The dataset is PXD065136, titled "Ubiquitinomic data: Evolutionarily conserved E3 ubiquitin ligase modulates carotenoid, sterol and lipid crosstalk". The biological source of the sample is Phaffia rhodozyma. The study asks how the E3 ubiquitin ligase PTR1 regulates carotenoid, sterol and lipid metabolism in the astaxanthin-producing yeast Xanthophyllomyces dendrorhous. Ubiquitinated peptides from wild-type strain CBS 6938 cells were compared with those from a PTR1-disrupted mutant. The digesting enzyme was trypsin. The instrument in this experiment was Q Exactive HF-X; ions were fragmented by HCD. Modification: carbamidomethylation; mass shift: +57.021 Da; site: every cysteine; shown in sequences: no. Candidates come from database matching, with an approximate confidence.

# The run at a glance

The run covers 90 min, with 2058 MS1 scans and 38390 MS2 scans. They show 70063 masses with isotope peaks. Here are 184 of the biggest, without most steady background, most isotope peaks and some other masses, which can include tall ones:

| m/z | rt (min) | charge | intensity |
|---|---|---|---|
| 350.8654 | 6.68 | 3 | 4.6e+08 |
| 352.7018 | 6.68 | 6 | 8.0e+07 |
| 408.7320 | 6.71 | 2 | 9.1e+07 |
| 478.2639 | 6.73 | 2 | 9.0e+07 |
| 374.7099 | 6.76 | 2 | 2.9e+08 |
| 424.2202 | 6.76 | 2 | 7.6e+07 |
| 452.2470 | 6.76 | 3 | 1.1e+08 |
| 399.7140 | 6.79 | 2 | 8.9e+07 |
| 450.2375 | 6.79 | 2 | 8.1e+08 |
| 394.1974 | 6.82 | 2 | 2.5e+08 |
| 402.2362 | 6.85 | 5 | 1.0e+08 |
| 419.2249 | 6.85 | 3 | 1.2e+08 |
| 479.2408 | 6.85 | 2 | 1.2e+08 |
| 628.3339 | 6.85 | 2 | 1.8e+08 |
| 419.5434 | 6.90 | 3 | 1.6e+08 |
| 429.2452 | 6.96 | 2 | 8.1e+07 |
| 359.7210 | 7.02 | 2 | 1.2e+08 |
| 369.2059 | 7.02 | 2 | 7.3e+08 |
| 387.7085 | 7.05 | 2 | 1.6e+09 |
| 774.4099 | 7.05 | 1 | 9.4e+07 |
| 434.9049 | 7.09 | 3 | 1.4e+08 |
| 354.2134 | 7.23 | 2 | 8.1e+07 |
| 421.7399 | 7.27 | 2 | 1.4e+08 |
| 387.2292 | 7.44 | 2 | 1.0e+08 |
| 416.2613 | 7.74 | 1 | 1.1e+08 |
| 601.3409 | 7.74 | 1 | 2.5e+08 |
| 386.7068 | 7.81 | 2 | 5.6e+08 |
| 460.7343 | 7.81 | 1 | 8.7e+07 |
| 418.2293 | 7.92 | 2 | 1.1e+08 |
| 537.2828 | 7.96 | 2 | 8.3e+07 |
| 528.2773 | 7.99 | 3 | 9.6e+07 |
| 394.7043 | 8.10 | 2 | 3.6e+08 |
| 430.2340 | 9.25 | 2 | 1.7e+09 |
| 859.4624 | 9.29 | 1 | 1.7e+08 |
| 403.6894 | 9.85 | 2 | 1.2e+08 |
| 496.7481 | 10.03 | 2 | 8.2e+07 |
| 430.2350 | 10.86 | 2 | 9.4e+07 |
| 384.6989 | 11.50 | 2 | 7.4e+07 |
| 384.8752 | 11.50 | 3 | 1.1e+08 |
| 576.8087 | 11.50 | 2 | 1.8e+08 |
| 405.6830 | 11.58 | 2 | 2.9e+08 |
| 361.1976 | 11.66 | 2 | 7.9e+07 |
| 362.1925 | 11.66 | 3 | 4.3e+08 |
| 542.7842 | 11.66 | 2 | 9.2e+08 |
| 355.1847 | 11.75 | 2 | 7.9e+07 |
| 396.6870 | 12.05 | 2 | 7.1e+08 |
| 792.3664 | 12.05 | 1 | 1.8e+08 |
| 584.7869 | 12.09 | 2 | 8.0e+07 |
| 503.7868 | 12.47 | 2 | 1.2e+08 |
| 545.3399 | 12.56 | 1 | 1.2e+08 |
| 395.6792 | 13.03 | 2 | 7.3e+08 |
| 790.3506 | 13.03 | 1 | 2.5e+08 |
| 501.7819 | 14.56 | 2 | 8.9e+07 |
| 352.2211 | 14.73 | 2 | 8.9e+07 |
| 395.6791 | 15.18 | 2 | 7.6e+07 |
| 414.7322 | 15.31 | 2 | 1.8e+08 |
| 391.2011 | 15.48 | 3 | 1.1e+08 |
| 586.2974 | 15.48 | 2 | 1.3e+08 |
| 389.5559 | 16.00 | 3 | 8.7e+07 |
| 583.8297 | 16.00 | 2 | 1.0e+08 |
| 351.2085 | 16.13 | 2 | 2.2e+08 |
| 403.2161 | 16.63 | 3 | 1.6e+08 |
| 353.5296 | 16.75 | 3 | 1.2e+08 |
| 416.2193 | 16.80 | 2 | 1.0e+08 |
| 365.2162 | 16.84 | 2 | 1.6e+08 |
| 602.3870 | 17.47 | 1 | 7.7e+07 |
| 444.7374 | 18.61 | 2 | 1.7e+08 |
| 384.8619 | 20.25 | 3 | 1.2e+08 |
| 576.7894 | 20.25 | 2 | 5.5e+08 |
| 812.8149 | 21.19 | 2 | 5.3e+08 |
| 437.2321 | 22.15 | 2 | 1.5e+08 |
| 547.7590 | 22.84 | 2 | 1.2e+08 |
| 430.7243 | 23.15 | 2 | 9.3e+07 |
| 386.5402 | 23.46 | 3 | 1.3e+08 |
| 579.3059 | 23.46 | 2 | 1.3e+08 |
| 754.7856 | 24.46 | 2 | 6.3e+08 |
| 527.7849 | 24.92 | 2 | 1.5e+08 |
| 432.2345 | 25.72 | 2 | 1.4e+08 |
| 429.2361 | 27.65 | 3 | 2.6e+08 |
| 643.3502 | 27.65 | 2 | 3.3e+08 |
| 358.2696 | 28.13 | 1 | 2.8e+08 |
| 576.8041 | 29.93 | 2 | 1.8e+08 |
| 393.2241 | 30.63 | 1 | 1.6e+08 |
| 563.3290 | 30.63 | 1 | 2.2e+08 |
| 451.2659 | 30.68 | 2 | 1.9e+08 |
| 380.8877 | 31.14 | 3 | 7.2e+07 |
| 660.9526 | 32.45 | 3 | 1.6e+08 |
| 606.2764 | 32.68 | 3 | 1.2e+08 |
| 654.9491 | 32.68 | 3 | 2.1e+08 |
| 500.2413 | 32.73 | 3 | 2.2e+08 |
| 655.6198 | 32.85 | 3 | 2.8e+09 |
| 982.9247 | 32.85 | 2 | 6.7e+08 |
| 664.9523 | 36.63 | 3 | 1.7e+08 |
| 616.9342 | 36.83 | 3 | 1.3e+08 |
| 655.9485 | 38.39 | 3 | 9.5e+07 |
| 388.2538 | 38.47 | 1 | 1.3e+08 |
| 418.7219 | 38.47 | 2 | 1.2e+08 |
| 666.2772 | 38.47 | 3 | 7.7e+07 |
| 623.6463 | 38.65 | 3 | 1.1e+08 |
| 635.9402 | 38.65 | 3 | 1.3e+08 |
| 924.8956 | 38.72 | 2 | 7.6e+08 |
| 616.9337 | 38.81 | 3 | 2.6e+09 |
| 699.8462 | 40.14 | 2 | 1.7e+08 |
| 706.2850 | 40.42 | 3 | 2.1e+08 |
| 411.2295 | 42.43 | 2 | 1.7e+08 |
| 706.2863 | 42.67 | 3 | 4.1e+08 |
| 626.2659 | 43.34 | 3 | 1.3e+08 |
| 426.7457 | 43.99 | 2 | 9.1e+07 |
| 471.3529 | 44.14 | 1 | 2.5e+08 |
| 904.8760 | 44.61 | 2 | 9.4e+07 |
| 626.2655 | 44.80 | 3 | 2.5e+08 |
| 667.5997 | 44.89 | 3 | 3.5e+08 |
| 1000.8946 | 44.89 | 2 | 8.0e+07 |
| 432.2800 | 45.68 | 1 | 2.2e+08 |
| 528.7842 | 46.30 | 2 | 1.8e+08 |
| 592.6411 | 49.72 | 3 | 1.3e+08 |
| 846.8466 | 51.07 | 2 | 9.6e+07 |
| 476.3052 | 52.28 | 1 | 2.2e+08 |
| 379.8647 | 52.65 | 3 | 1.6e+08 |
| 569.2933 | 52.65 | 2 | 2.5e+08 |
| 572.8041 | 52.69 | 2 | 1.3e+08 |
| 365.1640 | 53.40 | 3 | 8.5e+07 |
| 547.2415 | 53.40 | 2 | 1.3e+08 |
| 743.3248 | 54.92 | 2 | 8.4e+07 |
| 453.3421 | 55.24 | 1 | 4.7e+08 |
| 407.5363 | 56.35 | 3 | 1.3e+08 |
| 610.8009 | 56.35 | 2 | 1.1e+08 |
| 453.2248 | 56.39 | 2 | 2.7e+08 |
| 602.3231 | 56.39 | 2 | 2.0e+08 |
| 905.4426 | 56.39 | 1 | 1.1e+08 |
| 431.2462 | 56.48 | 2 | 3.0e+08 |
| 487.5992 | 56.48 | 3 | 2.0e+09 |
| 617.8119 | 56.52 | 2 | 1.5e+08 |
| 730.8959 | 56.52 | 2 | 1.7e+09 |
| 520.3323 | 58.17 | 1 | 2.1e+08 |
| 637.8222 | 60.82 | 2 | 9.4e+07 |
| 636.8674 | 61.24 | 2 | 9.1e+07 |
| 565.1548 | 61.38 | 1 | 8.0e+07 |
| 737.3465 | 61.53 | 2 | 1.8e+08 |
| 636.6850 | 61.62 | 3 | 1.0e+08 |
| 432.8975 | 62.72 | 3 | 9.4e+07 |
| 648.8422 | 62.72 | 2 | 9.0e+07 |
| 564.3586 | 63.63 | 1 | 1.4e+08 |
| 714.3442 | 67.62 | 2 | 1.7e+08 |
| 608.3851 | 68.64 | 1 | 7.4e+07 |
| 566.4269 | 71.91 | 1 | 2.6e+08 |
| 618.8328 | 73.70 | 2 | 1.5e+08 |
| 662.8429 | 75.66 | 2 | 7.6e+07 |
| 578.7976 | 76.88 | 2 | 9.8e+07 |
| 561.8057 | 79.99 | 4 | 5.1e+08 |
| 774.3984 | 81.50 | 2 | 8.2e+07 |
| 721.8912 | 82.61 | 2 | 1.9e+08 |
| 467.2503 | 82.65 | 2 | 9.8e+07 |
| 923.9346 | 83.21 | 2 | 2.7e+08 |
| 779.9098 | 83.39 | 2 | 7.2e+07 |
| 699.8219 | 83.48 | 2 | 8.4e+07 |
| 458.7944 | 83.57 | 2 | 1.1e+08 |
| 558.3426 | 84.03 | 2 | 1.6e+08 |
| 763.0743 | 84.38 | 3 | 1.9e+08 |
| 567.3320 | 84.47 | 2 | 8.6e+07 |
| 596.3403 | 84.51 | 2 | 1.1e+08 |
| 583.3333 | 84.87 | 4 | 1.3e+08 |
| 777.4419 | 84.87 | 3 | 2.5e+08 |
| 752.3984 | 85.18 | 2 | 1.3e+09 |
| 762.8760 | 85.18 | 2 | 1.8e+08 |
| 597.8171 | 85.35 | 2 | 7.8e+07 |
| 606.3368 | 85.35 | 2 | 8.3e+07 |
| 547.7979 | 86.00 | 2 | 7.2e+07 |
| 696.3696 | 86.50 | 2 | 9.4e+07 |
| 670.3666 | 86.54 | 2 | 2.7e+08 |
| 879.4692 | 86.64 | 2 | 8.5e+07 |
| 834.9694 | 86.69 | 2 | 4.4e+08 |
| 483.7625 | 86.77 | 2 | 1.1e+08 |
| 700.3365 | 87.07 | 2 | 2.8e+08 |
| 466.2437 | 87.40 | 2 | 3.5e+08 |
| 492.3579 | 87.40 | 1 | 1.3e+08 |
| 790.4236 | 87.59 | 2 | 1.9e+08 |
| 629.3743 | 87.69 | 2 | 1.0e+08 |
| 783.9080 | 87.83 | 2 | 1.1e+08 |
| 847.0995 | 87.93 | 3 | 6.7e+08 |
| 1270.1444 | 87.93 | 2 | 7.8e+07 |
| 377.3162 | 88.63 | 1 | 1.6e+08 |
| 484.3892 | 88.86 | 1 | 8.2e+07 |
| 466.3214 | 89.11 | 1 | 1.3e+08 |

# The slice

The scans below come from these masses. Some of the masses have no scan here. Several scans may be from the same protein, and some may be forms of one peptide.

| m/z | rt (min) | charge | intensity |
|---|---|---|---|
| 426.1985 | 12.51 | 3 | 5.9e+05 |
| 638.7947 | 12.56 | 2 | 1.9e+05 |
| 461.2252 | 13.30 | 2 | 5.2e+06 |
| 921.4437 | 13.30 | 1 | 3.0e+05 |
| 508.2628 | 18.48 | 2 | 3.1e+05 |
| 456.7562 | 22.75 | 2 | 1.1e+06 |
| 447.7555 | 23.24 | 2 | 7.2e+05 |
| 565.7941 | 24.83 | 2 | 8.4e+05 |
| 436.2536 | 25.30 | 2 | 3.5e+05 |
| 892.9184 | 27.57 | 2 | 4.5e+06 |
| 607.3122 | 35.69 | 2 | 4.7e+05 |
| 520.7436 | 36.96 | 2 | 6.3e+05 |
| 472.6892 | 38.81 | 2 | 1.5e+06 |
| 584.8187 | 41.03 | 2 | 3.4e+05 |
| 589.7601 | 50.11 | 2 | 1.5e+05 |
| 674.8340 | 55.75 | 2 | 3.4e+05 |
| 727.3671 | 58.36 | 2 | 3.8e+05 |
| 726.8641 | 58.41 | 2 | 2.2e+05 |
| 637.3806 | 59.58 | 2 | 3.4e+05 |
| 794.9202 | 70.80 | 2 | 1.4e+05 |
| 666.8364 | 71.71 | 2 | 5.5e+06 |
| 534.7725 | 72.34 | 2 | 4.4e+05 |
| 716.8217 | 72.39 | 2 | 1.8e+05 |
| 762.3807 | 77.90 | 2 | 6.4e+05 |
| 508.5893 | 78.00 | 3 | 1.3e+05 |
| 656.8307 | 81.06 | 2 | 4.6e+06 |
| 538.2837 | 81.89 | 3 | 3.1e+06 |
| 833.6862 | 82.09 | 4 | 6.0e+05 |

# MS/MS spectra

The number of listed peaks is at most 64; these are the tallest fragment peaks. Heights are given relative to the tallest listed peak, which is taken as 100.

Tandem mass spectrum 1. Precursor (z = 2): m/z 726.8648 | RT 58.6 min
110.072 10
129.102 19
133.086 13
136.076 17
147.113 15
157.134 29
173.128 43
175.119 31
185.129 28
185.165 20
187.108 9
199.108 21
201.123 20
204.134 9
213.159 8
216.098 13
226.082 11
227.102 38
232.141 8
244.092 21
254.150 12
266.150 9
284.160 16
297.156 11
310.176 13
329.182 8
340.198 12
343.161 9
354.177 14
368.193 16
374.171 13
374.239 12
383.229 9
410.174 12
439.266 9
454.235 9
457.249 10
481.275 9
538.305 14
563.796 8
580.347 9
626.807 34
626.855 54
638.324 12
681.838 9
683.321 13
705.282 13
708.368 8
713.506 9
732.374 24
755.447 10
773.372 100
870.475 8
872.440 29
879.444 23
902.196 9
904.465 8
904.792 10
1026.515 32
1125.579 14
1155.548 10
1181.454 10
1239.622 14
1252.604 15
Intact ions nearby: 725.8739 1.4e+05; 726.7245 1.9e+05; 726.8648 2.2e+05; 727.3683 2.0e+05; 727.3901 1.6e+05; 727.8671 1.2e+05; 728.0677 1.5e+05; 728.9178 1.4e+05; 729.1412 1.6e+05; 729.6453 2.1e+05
Likeliest peptide: SIPEFFSNK[GG]NR (confidence 0.90)
Peak labels: y1 = 175.119, y5 = 732.374, y6 = 879.444, y7 = 1026.515, y8 = 1155.548, y9 = 1252.604, y9(2+) = 626.807, b2 = 201.123, a2 = 173.128, PEF internal = 374.171

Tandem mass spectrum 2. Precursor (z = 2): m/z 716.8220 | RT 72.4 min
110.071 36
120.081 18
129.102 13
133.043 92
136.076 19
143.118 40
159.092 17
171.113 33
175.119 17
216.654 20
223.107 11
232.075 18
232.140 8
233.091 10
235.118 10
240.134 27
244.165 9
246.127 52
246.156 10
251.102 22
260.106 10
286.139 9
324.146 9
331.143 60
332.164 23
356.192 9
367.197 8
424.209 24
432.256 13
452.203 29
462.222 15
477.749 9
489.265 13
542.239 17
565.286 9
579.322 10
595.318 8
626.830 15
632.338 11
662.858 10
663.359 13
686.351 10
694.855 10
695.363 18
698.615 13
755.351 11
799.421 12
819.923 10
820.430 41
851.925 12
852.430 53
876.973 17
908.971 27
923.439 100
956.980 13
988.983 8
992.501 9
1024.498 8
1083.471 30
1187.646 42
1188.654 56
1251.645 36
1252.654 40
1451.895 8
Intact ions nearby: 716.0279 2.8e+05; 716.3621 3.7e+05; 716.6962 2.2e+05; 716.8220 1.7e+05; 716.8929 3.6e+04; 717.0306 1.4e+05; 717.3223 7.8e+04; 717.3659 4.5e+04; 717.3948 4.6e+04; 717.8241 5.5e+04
Likeliest peptide: YSVCPACYLSGR (confidence 0.99)
Peak labels: y1 = 175.119, y2 = 232.140, y4 = 432.256, y5 = 595.318, y6 = 755.351, y8 = 923.439, y8(2+) = 462.222, y9 = 1083.471, y9(2+) = 542.239, b2 = 251.102, b2-18 = 233.091, b3-18 = 332.164, a2 = 223.107, imm(C(cam)) = 133.043, imm(Y) = 136.076

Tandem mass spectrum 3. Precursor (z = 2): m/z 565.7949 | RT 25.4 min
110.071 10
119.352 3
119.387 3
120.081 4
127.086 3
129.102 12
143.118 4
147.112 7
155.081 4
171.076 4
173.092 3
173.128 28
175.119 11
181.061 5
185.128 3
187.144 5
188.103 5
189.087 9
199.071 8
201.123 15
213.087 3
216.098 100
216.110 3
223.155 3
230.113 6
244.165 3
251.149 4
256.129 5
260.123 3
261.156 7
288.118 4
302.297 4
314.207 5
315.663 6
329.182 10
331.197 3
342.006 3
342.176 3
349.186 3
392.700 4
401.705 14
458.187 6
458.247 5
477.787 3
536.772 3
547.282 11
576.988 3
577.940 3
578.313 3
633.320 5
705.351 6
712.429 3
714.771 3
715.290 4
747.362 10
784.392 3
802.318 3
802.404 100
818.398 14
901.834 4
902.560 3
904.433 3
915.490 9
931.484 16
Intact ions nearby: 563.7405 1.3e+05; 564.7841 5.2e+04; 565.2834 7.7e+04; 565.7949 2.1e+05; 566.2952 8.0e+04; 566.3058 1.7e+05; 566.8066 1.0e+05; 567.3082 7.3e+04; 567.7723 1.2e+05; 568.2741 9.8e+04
Likeliest peptide: SQIPGTPSSTR (confidence 0.70)
Peak labels: y1 = 175.119, y5 = 547.282, y7 = 705.351, y8 = 802.404, y8(2+) = 401.705, y9 = 915.490, y9(2+) = 458.247, b2 = 216.098, b3 = 329.182, y6-18(2+) = 315.663, y8-18 = 784.392, y8-18(2+) = 392.700, b2-17 = 199.071, a2 = 188.103, PG-28 internal = 127.086, PG internal = 155.081, ST-18 internal = 171.076, ST internal = 189.087, PGT internal = 256.129

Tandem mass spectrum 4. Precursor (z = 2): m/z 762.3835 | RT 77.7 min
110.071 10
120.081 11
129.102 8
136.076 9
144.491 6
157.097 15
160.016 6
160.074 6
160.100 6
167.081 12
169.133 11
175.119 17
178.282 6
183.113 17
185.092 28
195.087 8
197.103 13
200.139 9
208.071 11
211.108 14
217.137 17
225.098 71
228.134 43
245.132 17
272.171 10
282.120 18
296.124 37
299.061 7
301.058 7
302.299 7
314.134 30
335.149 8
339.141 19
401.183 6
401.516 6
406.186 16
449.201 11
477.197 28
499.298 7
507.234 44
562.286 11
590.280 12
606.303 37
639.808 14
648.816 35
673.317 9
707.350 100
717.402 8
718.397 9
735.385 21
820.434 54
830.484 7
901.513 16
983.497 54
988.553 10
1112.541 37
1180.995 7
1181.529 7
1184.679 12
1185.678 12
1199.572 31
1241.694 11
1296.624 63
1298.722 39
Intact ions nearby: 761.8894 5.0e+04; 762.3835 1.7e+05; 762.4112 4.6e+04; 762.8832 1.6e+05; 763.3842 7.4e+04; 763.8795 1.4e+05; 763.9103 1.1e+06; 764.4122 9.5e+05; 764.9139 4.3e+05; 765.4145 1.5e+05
Likeliest peptide: LNPSEYLTVTACR (confidence 0.99)
Peak labels: y1 = 175.119, y2 = 335.149, y3 = 406.186, y4 = 507.234, y5 = 606.303, y6 = 707.350, y7 = 820.434, y8 = 983.497, y9 = 1112.541, y10 = 1199.572, y11 = 1296.624, y11(2+) = 648.816, b2 = 228.134, y11-18(2+) = 639.808, b2-17 = 211.108, a2 = 200.139, PS-28 internal = 157.097, PS-18 internal = 167.081, PS internal = 185.092, PSE-18 internal = 296.124, PSE internal = 314.134, PSEY internal = 477.197, PSEYL internal = 590.280, imm(Y) = 136.076

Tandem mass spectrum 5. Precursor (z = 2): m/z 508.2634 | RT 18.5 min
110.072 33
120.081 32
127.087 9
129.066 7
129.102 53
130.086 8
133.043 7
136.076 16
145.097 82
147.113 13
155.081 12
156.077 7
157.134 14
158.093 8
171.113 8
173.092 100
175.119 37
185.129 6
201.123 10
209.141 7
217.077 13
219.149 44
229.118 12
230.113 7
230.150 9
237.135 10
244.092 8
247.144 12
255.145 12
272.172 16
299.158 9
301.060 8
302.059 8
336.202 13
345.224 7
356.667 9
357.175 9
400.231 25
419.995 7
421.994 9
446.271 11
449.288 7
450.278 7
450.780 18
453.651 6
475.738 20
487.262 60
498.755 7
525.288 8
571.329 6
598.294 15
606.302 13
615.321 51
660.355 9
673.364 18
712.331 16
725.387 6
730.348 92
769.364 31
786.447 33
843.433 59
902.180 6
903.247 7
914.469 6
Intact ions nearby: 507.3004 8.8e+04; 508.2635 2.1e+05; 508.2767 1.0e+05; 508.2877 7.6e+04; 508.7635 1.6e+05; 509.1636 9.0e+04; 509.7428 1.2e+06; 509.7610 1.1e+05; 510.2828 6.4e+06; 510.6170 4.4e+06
Likeliest peptide: TALDQSGAPR (confidence 0.99)
Peak labels: y1 = 175.119, y2 = 272.172, y4 = 400.231, y5 = 487.262, y6 = 615.321, y7 = 730.348, y8 = 843.433, y9 = 914.469, b2 = 173.092, y1-17 = 158.093, y2-17 = 255.145, y6-18(2+) = 299.158, y7-18 = 712.331, b2-18 = 155.081, a2 = 145.097, GA internal = 129.066, AL-28 internal = 157.134, AL internal = 185.129, LD-28 internal = 201.123, LD internal = 229.118, DQ internal = 244.092, LDQ internal = 357.175

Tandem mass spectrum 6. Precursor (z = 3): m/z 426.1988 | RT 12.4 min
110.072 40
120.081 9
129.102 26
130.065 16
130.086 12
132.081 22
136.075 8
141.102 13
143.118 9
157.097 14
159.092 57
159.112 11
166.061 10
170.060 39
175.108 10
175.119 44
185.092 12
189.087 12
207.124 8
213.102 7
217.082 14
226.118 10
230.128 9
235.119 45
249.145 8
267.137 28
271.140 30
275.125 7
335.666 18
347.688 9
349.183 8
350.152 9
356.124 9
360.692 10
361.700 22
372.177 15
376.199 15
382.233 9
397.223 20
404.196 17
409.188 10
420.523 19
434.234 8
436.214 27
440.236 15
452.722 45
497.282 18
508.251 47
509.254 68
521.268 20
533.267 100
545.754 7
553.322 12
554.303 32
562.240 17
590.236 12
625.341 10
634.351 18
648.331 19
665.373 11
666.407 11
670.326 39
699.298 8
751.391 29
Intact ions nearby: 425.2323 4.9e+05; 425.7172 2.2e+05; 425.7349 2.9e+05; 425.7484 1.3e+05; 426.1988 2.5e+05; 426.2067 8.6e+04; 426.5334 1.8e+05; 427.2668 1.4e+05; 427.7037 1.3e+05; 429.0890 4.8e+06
Likeliest peptide: WADPHHPSSSR (confidence 0.99)
Peak labels: y1 = 175.119, y3 = 349.183, y4 = 436.214, y5 = 533.267, y5(2+) = 267.137, y6 = 670.326, y6(2+) = 335.666, y7(2+) = 404.196, y8(2+) = 452.722, y10(2+) = 545.754, a2 = 230.128, precursor-17(3+) = 420.523, PHH internal = 372.177, imm(H) = 110.072, imm(W) = 159.092

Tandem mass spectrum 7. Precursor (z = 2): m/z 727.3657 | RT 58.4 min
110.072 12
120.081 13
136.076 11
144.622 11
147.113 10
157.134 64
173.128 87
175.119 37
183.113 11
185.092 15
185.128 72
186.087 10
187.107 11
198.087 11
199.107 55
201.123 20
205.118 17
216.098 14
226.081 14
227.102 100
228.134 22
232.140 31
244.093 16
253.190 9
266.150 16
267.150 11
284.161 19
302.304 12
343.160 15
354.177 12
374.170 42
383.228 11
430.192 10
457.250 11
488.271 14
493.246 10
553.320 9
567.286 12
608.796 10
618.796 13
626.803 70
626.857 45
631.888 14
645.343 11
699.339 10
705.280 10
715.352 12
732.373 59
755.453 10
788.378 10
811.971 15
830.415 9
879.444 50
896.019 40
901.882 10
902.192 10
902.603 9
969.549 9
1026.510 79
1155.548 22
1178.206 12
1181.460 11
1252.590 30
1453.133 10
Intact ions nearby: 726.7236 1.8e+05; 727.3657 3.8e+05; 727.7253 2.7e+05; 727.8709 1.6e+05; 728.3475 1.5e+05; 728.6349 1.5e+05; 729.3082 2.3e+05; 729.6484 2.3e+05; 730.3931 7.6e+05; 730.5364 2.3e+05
Likeliest peptide: SIPEFFSNK[GG]NR via the M+1 peak (confidence 0.99)
Peak labels: y1 = 175.119, y4 = 645.343, y5 = 732.373, y6 = 879.444, y7 = 1026.510, y8 = 1155.548, y9(2+) = 626.803, b2 = 201.123, y5-17 = 715.352, b2-18 = 183.113, a2 = 173.128, PEF internal = 374.170, imm(F) = 120.081

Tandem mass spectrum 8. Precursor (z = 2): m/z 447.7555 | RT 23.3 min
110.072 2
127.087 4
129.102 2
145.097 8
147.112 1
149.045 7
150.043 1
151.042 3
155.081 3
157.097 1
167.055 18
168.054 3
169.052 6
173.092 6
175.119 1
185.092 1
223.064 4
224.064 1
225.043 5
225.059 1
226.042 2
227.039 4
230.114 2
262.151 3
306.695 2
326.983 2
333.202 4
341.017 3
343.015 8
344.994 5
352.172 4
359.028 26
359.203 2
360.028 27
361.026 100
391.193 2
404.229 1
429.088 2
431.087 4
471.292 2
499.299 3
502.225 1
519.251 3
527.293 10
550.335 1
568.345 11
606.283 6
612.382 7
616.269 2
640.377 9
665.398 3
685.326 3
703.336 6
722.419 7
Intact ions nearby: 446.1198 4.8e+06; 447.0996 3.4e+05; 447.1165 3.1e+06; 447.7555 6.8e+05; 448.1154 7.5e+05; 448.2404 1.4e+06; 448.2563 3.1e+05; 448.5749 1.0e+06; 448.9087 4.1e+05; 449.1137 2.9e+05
Likeliest peptide: TAGPPPGLGK (confidence 0.90)
Peak labels: y1 = 147.112, y5 = 471.292, y6 = 568.345, y7 = 665.398, y7(2+) = 333.202, y8 = 722.419, b2 = 173.092, b3 = 230.114, y1-18 = 129.102, b2-18 = 155.081, a2 = 145.097

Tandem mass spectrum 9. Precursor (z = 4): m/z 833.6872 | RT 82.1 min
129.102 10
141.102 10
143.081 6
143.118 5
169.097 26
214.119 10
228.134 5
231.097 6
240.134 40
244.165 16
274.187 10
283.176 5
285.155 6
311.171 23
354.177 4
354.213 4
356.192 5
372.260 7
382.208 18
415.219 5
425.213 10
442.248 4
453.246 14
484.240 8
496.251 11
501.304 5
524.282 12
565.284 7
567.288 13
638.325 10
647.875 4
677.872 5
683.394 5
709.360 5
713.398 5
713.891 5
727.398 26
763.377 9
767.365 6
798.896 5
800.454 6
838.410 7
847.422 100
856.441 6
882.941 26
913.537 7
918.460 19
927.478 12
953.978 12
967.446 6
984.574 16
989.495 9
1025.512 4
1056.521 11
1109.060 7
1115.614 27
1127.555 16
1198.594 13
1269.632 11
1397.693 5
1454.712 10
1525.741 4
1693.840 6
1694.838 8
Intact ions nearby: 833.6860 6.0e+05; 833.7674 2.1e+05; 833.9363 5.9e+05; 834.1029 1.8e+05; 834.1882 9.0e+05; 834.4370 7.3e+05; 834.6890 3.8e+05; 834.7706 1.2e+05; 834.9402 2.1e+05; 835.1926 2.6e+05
Likeliest peptide: TKLNITEIAMPAAAAAAPAAGGAAAAEAEPEEKPK (confidence 0.99)
Peak labels: y2 = 244.165, y3 = 372.260, y4 = 501.304, y6 = 727.398, y7 = 856.441, y8 = 927.478, y9 = 1056.521, y10 = 1127.555, y11 = 1198.594, y12 = 1269.632, y14 = 1397.693, y15 = 1454.712, y16 = 1525.741, y16(2+) = 763.377, y17(2+) = 798.896, y18 = 1693.840, y18(2+) = 847.422, y18(3+) = 565.284, y19(2+) = 882.941, y20(2+) = 918.460, y21(2+) = 953.978, y22(2+) = 989.495, y25(2+) = 1109.060, b7 = 800.454, b8 = 913.537, b9 = 984.574, b10 = 1115.614, b13(2+) = 677.872, b14(2+) = 713.398, y1-18 = 129.102, y18-18(2+) = 838.410, PA-28 internal = 141.102, AA internal = 143.081, PA internal = 169.097, AAA internal = 214.119, LN internal = 228.134, TE internal = 231.097, PAA internal = 240.134, AAAA internal = 285.155, PAAA internal = 311.171, PAAGG internal = 354.177, PAAAA internal = 382.208, TEIA internal = 415.219, PAAGGA internal = 425.213, PAAAAA internal = 453.246, PEEK internal = 484.240, y18 M+1 = 1694.838

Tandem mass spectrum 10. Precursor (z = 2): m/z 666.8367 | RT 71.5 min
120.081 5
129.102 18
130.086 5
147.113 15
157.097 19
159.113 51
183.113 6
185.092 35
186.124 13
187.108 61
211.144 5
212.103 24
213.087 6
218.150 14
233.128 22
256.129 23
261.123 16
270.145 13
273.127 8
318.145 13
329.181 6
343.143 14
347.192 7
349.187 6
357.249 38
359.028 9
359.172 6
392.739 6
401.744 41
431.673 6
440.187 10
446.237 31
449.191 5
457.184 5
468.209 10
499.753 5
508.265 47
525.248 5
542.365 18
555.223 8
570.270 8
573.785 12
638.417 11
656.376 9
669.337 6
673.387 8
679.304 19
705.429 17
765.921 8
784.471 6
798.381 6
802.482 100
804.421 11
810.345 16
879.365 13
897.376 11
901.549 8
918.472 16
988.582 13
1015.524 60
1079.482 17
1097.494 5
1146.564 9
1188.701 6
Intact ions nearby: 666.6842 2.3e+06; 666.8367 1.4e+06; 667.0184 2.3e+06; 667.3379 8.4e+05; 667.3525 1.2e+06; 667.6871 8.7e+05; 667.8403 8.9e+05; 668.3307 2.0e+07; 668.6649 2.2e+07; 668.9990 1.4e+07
Likeliest peptide: SVMPNMNLVEAK (confidence 0.99)
Peak labels: y1 = 147.113, y2 = 218.150, y3 = 347.192, y6 = 673.387, y7 = 804.421, y8 = 918.472, y9 = 1015.524, y9(2+) = 508.265, y10 = 1146.564, y10(2+) = 573.785, b2 = 187.108, b3 = 318.145, y1-18 = 129.102, y1-17 = 130.086, y3-18 = 329.181, y9-17(2+) = 499.753, a2 = 159.113, MPN internal = 343.143, MNL internal = 359.172, PNMN internal = 457.184, PNMNL internal = 570.270, PNMNLV internal = 669.337
Looks chimeric with: SPAPDPNMSLSVPYGKPLK (3+, m/z 666.68): b2 = 185.092, b3 = 256.129, y3 = 357.249, b5 = 468.209, y5 = 542.365, b7 = 679.304, y6 = 705.429, y7 = 802.482, b8 = 810.345, b9 = 897.376, y8 = 901.549, y9 = 988.582, b11 = 1097.494, y11 = 1188.701

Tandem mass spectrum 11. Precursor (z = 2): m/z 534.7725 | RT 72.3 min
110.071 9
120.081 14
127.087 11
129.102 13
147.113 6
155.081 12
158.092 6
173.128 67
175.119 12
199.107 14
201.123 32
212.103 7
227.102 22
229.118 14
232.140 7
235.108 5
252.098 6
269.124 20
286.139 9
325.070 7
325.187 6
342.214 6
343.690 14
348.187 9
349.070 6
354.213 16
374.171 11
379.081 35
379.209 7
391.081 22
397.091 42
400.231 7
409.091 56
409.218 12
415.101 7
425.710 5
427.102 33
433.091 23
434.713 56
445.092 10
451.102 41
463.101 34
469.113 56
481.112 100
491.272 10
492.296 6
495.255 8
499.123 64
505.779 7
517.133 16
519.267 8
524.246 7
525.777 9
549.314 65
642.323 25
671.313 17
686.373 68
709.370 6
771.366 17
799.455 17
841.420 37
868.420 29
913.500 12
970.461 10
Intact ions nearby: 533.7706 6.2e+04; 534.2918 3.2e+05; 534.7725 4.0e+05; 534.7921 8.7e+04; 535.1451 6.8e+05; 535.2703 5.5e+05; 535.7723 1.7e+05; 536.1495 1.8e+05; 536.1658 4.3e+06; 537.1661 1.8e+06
Relative to scan 1, this peptide measures about 384.18 Da lighter. Recurring here: that scan's b2. Shifted by that mass: scan 1's y5 to 348.187 (y3 here), y6 to 495.255 (y4 here), y7 to 642.323 (y5 here), y8 to 771.366 (y6 here), y9 to 868.420 (y7 here).
Likeliest peptide: SIPEFFSNK (confidence 0.99)
Peak labels: y1 = 147.113, y3 = 348.187, y4 = 495.255, y5 = 642.323, y6 = 771.366, y7 = 868.420, y7(2+) = 434.713, b2 = 201.123, y1-18 = 129.102, y7-18(2+) = 425.710, a2 = 173.128, PEF internal = 374.171, imm(F) = 120.081
Looks chimeric with: VEGLFDYAR (2+, m/z 535.27): y1 = 175.119, b2 = 229.118, b3 = 286.139, y3 = 409.218, y4 = 524.246, y5 = 671.313, y7 = 841.420, y8 = 970.461

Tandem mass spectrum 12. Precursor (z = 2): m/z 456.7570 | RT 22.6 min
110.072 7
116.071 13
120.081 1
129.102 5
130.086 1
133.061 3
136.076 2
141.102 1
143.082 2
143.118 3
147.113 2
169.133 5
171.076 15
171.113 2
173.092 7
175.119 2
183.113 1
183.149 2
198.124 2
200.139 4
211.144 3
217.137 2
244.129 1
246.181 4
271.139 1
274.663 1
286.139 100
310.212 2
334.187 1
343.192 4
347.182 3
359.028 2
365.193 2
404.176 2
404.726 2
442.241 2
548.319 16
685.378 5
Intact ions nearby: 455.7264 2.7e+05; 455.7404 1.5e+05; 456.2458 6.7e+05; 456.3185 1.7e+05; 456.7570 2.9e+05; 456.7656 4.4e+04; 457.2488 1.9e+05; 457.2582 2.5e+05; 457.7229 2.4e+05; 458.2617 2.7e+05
Likeliest peptide: NIHPIYR (confidence 0.90)
Peak labels: y1 = 175.119, y4 = 548.319, y4(2+) = 274.663, y5 = 685.378, y5(2+) = 343.192, b3 = 365.193, b3-18 = 347.182, a2 = 200.139, imm(H) = 110.072, imm(Y) = 136.076

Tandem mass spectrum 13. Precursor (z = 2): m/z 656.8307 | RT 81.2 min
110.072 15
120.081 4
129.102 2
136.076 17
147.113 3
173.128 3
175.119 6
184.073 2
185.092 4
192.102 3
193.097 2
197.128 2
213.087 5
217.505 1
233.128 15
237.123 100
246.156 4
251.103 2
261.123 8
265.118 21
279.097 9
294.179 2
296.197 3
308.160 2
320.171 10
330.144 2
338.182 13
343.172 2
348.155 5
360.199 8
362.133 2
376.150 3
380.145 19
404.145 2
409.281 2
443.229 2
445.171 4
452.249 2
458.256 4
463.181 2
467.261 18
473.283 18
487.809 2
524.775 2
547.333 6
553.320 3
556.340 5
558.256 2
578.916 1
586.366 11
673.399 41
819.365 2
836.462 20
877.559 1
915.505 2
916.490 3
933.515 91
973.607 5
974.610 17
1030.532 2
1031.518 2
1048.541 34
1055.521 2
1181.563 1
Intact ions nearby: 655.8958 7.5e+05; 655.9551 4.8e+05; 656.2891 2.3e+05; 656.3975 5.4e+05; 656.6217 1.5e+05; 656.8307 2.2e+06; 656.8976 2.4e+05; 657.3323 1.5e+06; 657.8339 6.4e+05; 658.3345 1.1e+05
Likeliest peptide: TYDPYSILNAR (confidence 0.99)
Peak labels: y1 = 175.119, y2 = 246.156, y3 = 360.199, y4 = 473.283, y5 = 586.366, y6 = 673.399, y7 = 836.462, y8 = 933.515, y8(2+) = 467.261, y9 = 1048.541, y9(2+) = 524.775, b2 = 265.118, b3 = 380.145, y3-17 = 343.172, y8-18 = 915.505, y8-17 = 916.490, y8-18(2+) = 458.256, y9-18 = 1030.532, y9-17 = 1031.518, b3-18 = 362.133, a2 = 237.123, DP-28 internal = 185.092, DP internal = 213.087, PY-28 internal = 233.128, YS internal = 251.103, PY internal = 261.123, YD internal = 279.097, PYS-18 internal = 330.144, PYS internal = 348.155, YDP internal = 376.150, DPYS internal = 463.181, imm(Y) = 136.076

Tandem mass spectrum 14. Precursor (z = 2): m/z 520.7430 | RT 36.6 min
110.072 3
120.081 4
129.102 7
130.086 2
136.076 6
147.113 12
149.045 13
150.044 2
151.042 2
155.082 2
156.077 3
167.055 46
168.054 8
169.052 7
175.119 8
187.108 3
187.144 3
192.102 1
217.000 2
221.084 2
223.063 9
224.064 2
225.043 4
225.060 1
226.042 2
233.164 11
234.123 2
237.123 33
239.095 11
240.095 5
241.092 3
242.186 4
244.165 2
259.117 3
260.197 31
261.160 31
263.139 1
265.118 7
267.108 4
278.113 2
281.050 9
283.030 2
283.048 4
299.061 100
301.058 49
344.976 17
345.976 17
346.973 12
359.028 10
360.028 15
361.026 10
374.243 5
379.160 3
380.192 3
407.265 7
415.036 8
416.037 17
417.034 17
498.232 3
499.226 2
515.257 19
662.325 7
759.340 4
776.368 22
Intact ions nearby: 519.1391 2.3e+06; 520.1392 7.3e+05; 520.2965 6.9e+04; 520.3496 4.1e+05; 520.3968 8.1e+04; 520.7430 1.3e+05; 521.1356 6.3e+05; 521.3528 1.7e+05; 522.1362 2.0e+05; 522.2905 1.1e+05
Likeliest peptide: TYNFPQDR (confidence 0.98)
Peak labels: y1 = 175.119, y4 = 515.257, y5 = 662.325, y6 = 776.368, b2 = 265.118, b3 = 379.160, y4-17 = 498.232, y6-17 = 759.340, a2 = 237.123, imm(F) = 120.081, imm(Y) = 136.076

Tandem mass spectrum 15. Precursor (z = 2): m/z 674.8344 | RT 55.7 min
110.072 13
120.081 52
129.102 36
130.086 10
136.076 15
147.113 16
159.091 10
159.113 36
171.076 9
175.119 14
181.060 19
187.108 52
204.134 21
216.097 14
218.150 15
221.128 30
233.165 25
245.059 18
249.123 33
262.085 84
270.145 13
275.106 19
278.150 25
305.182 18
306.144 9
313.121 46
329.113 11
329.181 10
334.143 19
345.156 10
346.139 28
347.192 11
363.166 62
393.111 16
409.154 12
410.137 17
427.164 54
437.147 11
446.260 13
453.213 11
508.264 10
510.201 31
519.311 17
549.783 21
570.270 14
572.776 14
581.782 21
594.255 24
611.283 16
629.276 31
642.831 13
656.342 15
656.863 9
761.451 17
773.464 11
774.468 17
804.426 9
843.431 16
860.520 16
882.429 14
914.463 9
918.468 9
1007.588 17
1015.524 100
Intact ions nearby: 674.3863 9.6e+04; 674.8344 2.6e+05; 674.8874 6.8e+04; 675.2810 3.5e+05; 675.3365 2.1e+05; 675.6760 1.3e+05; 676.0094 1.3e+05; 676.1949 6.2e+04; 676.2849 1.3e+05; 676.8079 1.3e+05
Compared with scan 10, the neutral mass is about 16.00 Da heavier. Shared peaks include that scan's b2, y1, y2, y3, y7, y8, y9 and y9(2+). Shifted by that mass, divided by the ion's charge: scan 10's b3 to 334.143, y10(2+) to 581.782.
Likeliest peptide: SVM[Oxidation]PNMNLVEAK (confidence 0.99)
Peak labels: y1 = 147.113, y2 = 218.150, y3 = 347.192, y4 = 446.260, y7 = 804.426, y8 = 918.468, y9 = 1015.524, y9(2+) = 508.264, y10(2+) = 581.782, b2 = 187.108, b3 = 334.143, y1-18 = 129.102, y1-17 = 130.086, y3-18 = 329.181, y10-64(2+) = 549.783, y10-18(2+) = 572.776, b3-64 = 270.145, a2 = 159.113, a3 = 306.144, precursor-64(2+) = 642.831, PNMNL internal = 570.270

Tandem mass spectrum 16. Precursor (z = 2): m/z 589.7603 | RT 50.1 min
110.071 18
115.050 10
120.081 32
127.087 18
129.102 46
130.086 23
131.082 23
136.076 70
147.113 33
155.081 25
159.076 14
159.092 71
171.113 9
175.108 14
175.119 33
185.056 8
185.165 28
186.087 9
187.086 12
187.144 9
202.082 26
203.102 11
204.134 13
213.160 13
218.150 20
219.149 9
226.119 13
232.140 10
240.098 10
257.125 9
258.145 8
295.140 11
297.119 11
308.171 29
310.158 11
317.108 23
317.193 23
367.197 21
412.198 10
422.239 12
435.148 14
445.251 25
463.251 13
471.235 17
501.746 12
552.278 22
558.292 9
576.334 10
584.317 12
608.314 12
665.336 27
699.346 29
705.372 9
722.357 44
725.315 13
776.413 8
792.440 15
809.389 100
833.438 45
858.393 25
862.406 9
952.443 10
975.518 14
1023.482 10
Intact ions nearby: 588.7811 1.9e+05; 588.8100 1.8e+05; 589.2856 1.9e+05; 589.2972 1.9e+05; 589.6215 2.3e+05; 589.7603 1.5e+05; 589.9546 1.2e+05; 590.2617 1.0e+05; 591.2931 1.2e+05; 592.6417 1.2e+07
Likeliest peptide: SNDYFGQYGK (confidence 0.99)
Peak labels: y1 = 147.113, y2 = 204.134, y3 = 367.197, y5 = 552.278, y6 = 699.346, y7 = 862.406, b2 = 202.082, b3 = 317.108, y1-18 = 129.102, y1-17 = 130.086, b2-17 = 185.056, imm(F) = 120.081, imm(Y) = 136.076
Looks chimeric with: GIHYIGCGVSGGYQAAR (3+, m/z 589.29): b2 = 171.113, y1 = 175.119, b3 = 308.171, y3 = 317.193, y4 = 445.251, b4 = 471.235, b5 = 584.317, y5 = 608.314, y6 = 665.336, y7 = 722.357, y8 = 809.389, b8 = 858.393

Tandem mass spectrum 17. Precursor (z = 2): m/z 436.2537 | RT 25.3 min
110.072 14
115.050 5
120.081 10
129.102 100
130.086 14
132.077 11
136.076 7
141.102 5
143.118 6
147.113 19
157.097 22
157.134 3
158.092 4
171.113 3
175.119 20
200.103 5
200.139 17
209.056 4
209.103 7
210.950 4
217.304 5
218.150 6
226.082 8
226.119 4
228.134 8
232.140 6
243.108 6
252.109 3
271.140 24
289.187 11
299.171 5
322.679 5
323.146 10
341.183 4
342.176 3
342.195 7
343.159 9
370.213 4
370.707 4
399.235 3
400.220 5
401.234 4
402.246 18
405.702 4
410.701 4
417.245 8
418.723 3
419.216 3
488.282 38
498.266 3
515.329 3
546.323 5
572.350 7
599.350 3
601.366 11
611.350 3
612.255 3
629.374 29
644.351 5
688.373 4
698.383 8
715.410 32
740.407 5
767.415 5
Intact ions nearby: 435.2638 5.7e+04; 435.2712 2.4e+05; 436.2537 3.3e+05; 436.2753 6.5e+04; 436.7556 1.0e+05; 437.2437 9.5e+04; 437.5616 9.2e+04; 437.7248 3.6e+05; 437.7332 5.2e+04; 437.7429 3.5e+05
Likeliest peptide: GVNLAQAAK (confidence 0.99)
Peak labels: y1 = 147.113, y2 = 218.150, y3 = 289.187, y4 = 417.245, y5 = 488.282, y6 = 601.366, y7 = 715.410, b2 = 157.097, b3 = 271.140, y1-17 = 130.086, y2-18 = 200.139, y4-18 = 399.235, y4-17 = 400.220, y7-17 = 698.383, a2 = 129.102, AQ internal = 200.103, NL internal = 228.134, NLA internal = 299.171, AQAA internal = 342.176
Looks chimeric with: NQGGLGIGR (2+, m/z 436.24): y1 = 175.119, y2 = 232.140, b2 = 243.108, y4 = 402.246, y5 = 515.329, y6 = 572.350, y7 = 629.374

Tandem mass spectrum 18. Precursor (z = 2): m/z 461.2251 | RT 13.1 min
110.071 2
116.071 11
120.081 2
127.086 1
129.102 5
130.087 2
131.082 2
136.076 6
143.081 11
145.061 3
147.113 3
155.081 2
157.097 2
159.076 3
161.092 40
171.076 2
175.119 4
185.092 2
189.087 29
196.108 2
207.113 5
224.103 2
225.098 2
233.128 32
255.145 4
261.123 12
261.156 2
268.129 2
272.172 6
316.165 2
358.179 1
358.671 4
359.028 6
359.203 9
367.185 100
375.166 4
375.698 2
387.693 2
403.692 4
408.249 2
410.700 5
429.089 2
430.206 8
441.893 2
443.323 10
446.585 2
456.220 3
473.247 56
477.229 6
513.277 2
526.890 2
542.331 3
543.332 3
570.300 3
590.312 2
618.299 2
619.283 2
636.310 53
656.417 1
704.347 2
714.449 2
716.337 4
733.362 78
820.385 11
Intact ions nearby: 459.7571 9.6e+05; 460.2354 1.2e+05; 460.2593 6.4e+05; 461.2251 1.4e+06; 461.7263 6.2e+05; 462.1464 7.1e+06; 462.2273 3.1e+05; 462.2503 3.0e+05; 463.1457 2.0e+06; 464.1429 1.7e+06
Likeliest peptide: TSPYNSPR (confidence 0.99)
Peak labels: y1 = 175.119, y2 = 272.172, y3 = 359.203, y4 = 473.247, y5 = 636.310, y6 = 733.362, y6(2+) = 367.185, y7(2+) = 410.700, b2 = 189.087, y2-17 = 255.145, y4-17 = 456.220, y5-18 = 618.299, y5-17 = 619.283, y6-17 = 716.337, y6-18(2+) = 358.179, y6-17(2+) = 358.671, b2-18 = 171.076, b3-18 = 268.129, a2 = 161.092, SP-28 internal = 157.097, SP internal = 185.092, PY-28 internal = 233.128, PY internal = 261.123, PYN internal = 375.166, imm(Y) = 136.076

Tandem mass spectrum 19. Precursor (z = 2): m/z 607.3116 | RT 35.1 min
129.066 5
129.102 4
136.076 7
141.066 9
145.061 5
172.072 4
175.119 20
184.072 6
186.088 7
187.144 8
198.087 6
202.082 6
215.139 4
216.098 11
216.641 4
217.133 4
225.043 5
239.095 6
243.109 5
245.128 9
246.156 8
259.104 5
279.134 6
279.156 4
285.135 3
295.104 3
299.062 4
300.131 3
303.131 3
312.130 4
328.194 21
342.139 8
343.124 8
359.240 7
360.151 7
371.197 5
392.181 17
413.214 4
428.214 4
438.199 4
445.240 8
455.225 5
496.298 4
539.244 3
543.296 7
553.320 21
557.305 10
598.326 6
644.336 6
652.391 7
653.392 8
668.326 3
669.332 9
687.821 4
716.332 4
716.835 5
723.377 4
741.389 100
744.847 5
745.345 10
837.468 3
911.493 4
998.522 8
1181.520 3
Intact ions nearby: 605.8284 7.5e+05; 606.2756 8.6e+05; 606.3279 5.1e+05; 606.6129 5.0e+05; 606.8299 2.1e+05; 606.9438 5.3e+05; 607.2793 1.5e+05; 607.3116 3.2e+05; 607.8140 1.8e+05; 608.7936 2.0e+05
Likeliest peptide: TNSGLPSPPSTR (confidence 0.99)
Peak labels: y1 = 175.119, y5 = 557.305, y6 = 644.336, y7 = 741.389, y7(2+) = 371.197, y9 = 911.493, y10 = 998.522, b2 = 216.098, b3 = 303.131, b4 = 360.151, y7-18 = 723.377, b2-18 = 198.087, b4-18 = 342.139, b4-17 = 343.124, b5-18 = 455.225, SG internal = 145.061, NS-18 internal = 184.072, NS internal = 202.082, NSG internal = 259.104

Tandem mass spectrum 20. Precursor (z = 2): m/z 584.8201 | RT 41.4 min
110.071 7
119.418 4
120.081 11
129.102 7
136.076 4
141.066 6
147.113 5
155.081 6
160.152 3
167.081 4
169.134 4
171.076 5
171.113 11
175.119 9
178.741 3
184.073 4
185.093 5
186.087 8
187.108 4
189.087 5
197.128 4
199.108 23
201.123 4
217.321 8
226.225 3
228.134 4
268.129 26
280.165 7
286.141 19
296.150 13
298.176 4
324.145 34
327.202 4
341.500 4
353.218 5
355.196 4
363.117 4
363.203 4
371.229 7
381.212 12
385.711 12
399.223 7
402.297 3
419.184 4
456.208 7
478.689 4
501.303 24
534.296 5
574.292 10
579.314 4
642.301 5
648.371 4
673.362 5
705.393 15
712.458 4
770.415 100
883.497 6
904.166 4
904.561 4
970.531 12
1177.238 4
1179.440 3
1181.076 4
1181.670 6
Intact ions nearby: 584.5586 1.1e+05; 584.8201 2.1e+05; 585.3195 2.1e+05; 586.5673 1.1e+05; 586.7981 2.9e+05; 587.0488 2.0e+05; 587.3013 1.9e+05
Likeliest peptide: TPSLPVSQPSR (confidence 0.99)
Peak labels: y1 = 175.119, y5 = 574.292, y6 = 673.362, y7 = 770.415, y7(2+) = 385.711, y8 = 883.497, y9 = 970.531, y10(2+) = 534.296, b2 = 199.108, b3 = 286.141, b4 = 399.223, b3-18 = 268.129, b4-18 = 381.212, a2 = 171.113, a4 = 371.229, PS-18 internal = 167.081, PV-28 internal = 169.134, PS internal = 185.093, VS internal = 187.108, PV internal = 197.128, SL internal = 201.123, PSL-18 internal = 280.165, PSL internal = 298.176

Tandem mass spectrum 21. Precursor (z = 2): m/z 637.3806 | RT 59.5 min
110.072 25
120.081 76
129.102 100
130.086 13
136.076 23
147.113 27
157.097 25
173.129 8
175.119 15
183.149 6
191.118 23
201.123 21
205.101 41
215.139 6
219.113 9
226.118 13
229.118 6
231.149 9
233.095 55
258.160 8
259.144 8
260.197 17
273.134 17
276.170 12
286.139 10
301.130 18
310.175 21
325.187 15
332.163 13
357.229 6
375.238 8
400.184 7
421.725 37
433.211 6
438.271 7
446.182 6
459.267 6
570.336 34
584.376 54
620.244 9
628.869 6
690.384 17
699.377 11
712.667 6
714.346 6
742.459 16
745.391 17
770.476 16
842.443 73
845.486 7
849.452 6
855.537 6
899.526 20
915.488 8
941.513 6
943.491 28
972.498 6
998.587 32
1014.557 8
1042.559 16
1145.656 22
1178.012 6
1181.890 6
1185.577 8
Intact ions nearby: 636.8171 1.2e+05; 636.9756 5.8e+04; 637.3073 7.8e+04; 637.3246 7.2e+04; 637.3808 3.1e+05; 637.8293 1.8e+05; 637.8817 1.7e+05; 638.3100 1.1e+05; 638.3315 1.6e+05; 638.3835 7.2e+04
Likeliest peptide: KFVESVPQVLK (confidence 0.99)
Peak labels: y1 = 147.113, y2 = 260.197, y5 = 584.376, y7 = 770.476, y8 = 899.526, y9 = 998.587, y10 = 1145.656, b2 = 276.170, b3 = 375.238, b6 = 690.384, b8 = 915.488, b9 = 1014.557, y1-18 = 129.102, y1-17 = 130.086, b2-18 = 258.160, b2-17 = 259.144, b3-18 = 357.229, precursor-17(2+) = 628.869, VPQ internal = 325.187, PQVL internal = 438.271, imm(F) = 120.081
Looks chimeric with: TMVTPPEGMIAK (2+, m/z 637.83): b2 = 233.095, b3 = 332.163, b4 = 433.211, y7 = 745.391, y8 = 842.443, y9 = 943.491, y10 = 1042.559

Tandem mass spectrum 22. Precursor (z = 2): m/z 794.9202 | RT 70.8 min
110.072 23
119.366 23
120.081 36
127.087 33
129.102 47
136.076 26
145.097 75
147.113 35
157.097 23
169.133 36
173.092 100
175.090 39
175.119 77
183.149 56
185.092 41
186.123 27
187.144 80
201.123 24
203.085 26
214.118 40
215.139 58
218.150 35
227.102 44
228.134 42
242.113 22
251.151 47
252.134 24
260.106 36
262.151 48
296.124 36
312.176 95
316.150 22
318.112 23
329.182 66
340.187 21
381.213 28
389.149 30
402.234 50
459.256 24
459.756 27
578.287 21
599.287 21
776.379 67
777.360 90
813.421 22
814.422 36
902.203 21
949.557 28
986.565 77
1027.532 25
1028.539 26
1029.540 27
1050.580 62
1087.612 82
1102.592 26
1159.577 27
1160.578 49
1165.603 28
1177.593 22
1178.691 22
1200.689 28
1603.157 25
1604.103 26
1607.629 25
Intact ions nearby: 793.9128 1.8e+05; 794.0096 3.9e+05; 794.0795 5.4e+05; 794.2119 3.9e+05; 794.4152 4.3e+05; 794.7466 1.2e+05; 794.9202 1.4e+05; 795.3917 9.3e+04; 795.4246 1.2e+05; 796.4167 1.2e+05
Likeliest peptide: AMGELTGDLK[GG]QIAK (confidence 0.99)
Peak labels: y1 = 147.113, y2 = 218.150, y8 = 986.565, y9 = 1087.612, y10 = 1200.689, b2 = 203.085, b3 = 260.106, b4 = 389.149, y1-18 = 129.102, y2-17 = 201.123, a2 = 175.090

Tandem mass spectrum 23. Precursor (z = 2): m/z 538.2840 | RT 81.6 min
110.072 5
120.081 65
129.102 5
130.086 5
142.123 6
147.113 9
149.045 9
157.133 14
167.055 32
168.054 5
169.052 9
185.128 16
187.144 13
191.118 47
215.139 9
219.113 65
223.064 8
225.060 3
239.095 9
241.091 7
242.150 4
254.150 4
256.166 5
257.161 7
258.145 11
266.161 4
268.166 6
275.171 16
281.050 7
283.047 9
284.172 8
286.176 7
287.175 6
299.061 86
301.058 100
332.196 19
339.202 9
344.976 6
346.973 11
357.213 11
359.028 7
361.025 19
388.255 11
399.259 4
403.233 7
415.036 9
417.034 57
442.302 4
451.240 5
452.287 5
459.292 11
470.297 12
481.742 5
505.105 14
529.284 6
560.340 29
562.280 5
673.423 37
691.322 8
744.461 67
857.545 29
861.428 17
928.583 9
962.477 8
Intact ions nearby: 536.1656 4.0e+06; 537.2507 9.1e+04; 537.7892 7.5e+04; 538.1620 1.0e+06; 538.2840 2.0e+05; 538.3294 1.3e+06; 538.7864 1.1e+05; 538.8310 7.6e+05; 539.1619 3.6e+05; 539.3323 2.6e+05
Likeliest peptide: unknown
Several fragments fit a peptide of similar m/z: FAIALTAIQK (2+, m/z 538.33): y1 = 147.113, b2 = 219.113, y2 = 275.171, b3 = 332.196, y3 = 388.255, b4 = 403.233, y4 = 459.292, y5 = 560.340, y6 = 673.423, y7 = 744.461, y8 = 857.545, y9 = 928.583

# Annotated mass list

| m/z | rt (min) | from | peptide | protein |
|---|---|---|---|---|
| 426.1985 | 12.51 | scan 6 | WADPHHPSSSR | Mitotic phosphoprotein (A0A0F7SLR6) |
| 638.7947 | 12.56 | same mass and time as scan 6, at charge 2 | WADPHHPSSSR | Mitotic phosphoprotein (A0A0F7SLR6) |
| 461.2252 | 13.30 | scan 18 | TSPYNSPR | Mitotic phosphoprotein (A0A0F7SLR6) |
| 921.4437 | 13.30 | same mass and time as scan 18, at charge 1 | TSPYNSPR | Mitotic phosphoprotein (A0A0F7SLR6) |
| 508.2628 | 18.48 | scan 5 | TALDQSGAPR | Uncharacterized protein (A0A0F7SFC8) |
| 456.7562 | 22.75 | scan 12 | NIHPIYR | KRR1 small subunit processome component (A0A0F7SJ20) |
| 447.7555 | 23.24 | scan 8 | TAGPPPGLGK | Related to mot2-transcriptional repressor (A0A0F7SF93) |
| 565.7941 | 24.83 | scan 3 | SQIPGTPSSTR (uncertain) | Related to mot2-transcriptional repressor (A0A0F7SF93), if the peptide is right |
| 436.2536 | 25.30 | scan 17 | GVNLAQAAK | KRR1 small subunit processome component (A0A0F7SJ20) |
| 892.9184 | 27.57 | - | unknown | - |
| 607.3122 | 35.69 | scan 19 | TNSGLPSPPSTR | Mitotic phosphoprotein (A0A0F7SLR6) |
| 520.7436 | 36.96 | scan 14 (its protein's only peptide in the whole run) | TYNFPQDR | Mitochondrial polypeptide chain release factor (A0A0F7SIK1) (rests on one peptide) |
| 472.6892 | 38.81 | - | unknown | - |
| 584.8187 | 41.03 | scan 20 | TPSLPVSQPSR | Uncharacterized protein (A0A0F7SFC8) |
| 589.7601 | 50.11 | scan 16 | SNDYFGQYGK | Related to mot2-transcriptional repressor (A0A0F7SF93) |
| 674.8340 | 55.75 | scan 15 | SVM[Oxidation]PNMNLVEAK | -like protein (A0A0F7SR54) |
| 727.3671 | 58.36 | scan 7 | SIPEFFSNK[GG]NR via the M+1 peak | Swi snf complex protein (A0A0F7STE5) |
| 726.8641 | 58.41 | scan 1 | SIPEFFSNK[GG]NR | Swi snf complex protein (A0A0F7STE5) |
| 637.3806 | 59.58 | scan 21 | KFVESVPQVLK | -like protein (A0A0F7SR54) |
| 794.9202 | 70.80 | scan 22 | AMGELTGDLK[GG]QIAK | Swi snf complex protein (A0A0F7STE5) |
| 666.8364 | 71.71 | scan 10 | SVMPNMNLVEAK | -like protein (A0A0F7SR54) |
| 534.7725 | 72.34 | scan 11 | SIPEFFSNK | Swi snf complex protein (A0A0F7STE5) |
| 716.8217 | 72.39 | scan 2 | YSVCPACYLSGR | Swi snf complex protein (A0A0F7STE5) |
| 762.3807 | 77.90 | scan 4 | LNPSEYLTVTACR | Swi snf complex protein (A0A0F7STE5) |
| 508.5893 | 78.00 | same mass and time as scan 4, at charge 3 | LNPSEYLTVTACR | Swi snf complex protein (A0A0F7STE5) |
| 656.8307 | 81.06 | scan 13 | TYDPYSILNAR | KRR1 small subunit processome component (A0A0F7SJ20) |
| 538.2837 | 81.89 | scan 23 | unknown | - |
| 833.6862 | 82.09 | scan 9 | TKLNITEIAMPAAAAAAPAAGGAAAAEAEPEEKPK | -like protein (A0A0F7SR54) |

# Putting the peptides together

- Scans 1, 2, 4, 7, 11 and 22: 5 peptides of Swi snf complex protein (A0A0F7STE5, Phaffia rhodozyma). These scans cover residues 197-207, 227-239, 390-401 and 532-545 of its 906 residues.
- Scans 5 and 20: 2 peptides of Uncharacterized protein (A0A0F7SFC8, Phaffia rhodozyma). These scans cover residues 51-61 and 96-105 of its 1068 residues.
- Scans 6, 18 and 19: 3 peptides of Mitotic phosphoprotein (A0A0F7SLR6, Phaffia rhodozyma). These scans cover residues 102-113, 123-130 and 279-289 of its 401 residues.
- Scans 8 and 16: 2 peptides of Related to mot2-transcriptional repressor (A0A0F7SF93, Phaffia rhodozyma). These scans cover residues 168-177 and 392-401 of its 1820 residues. Scan 3 may belong here too.
- Scans 9, 10, 15 and 21: 3 peptides of -like protein (A0A0F7SR54, Phaffia rhodozyma). These scans cover residues 66-100 and 126-148 of its 173 residues.
- Scans 12, 13 and 17: 3 peptides of KRR1 small subunit processome component (A0A0F7SJ20, Phaffia rhodozyma). These scans cover residues 107-117, 126-134 and 212-218 of its 400 residues.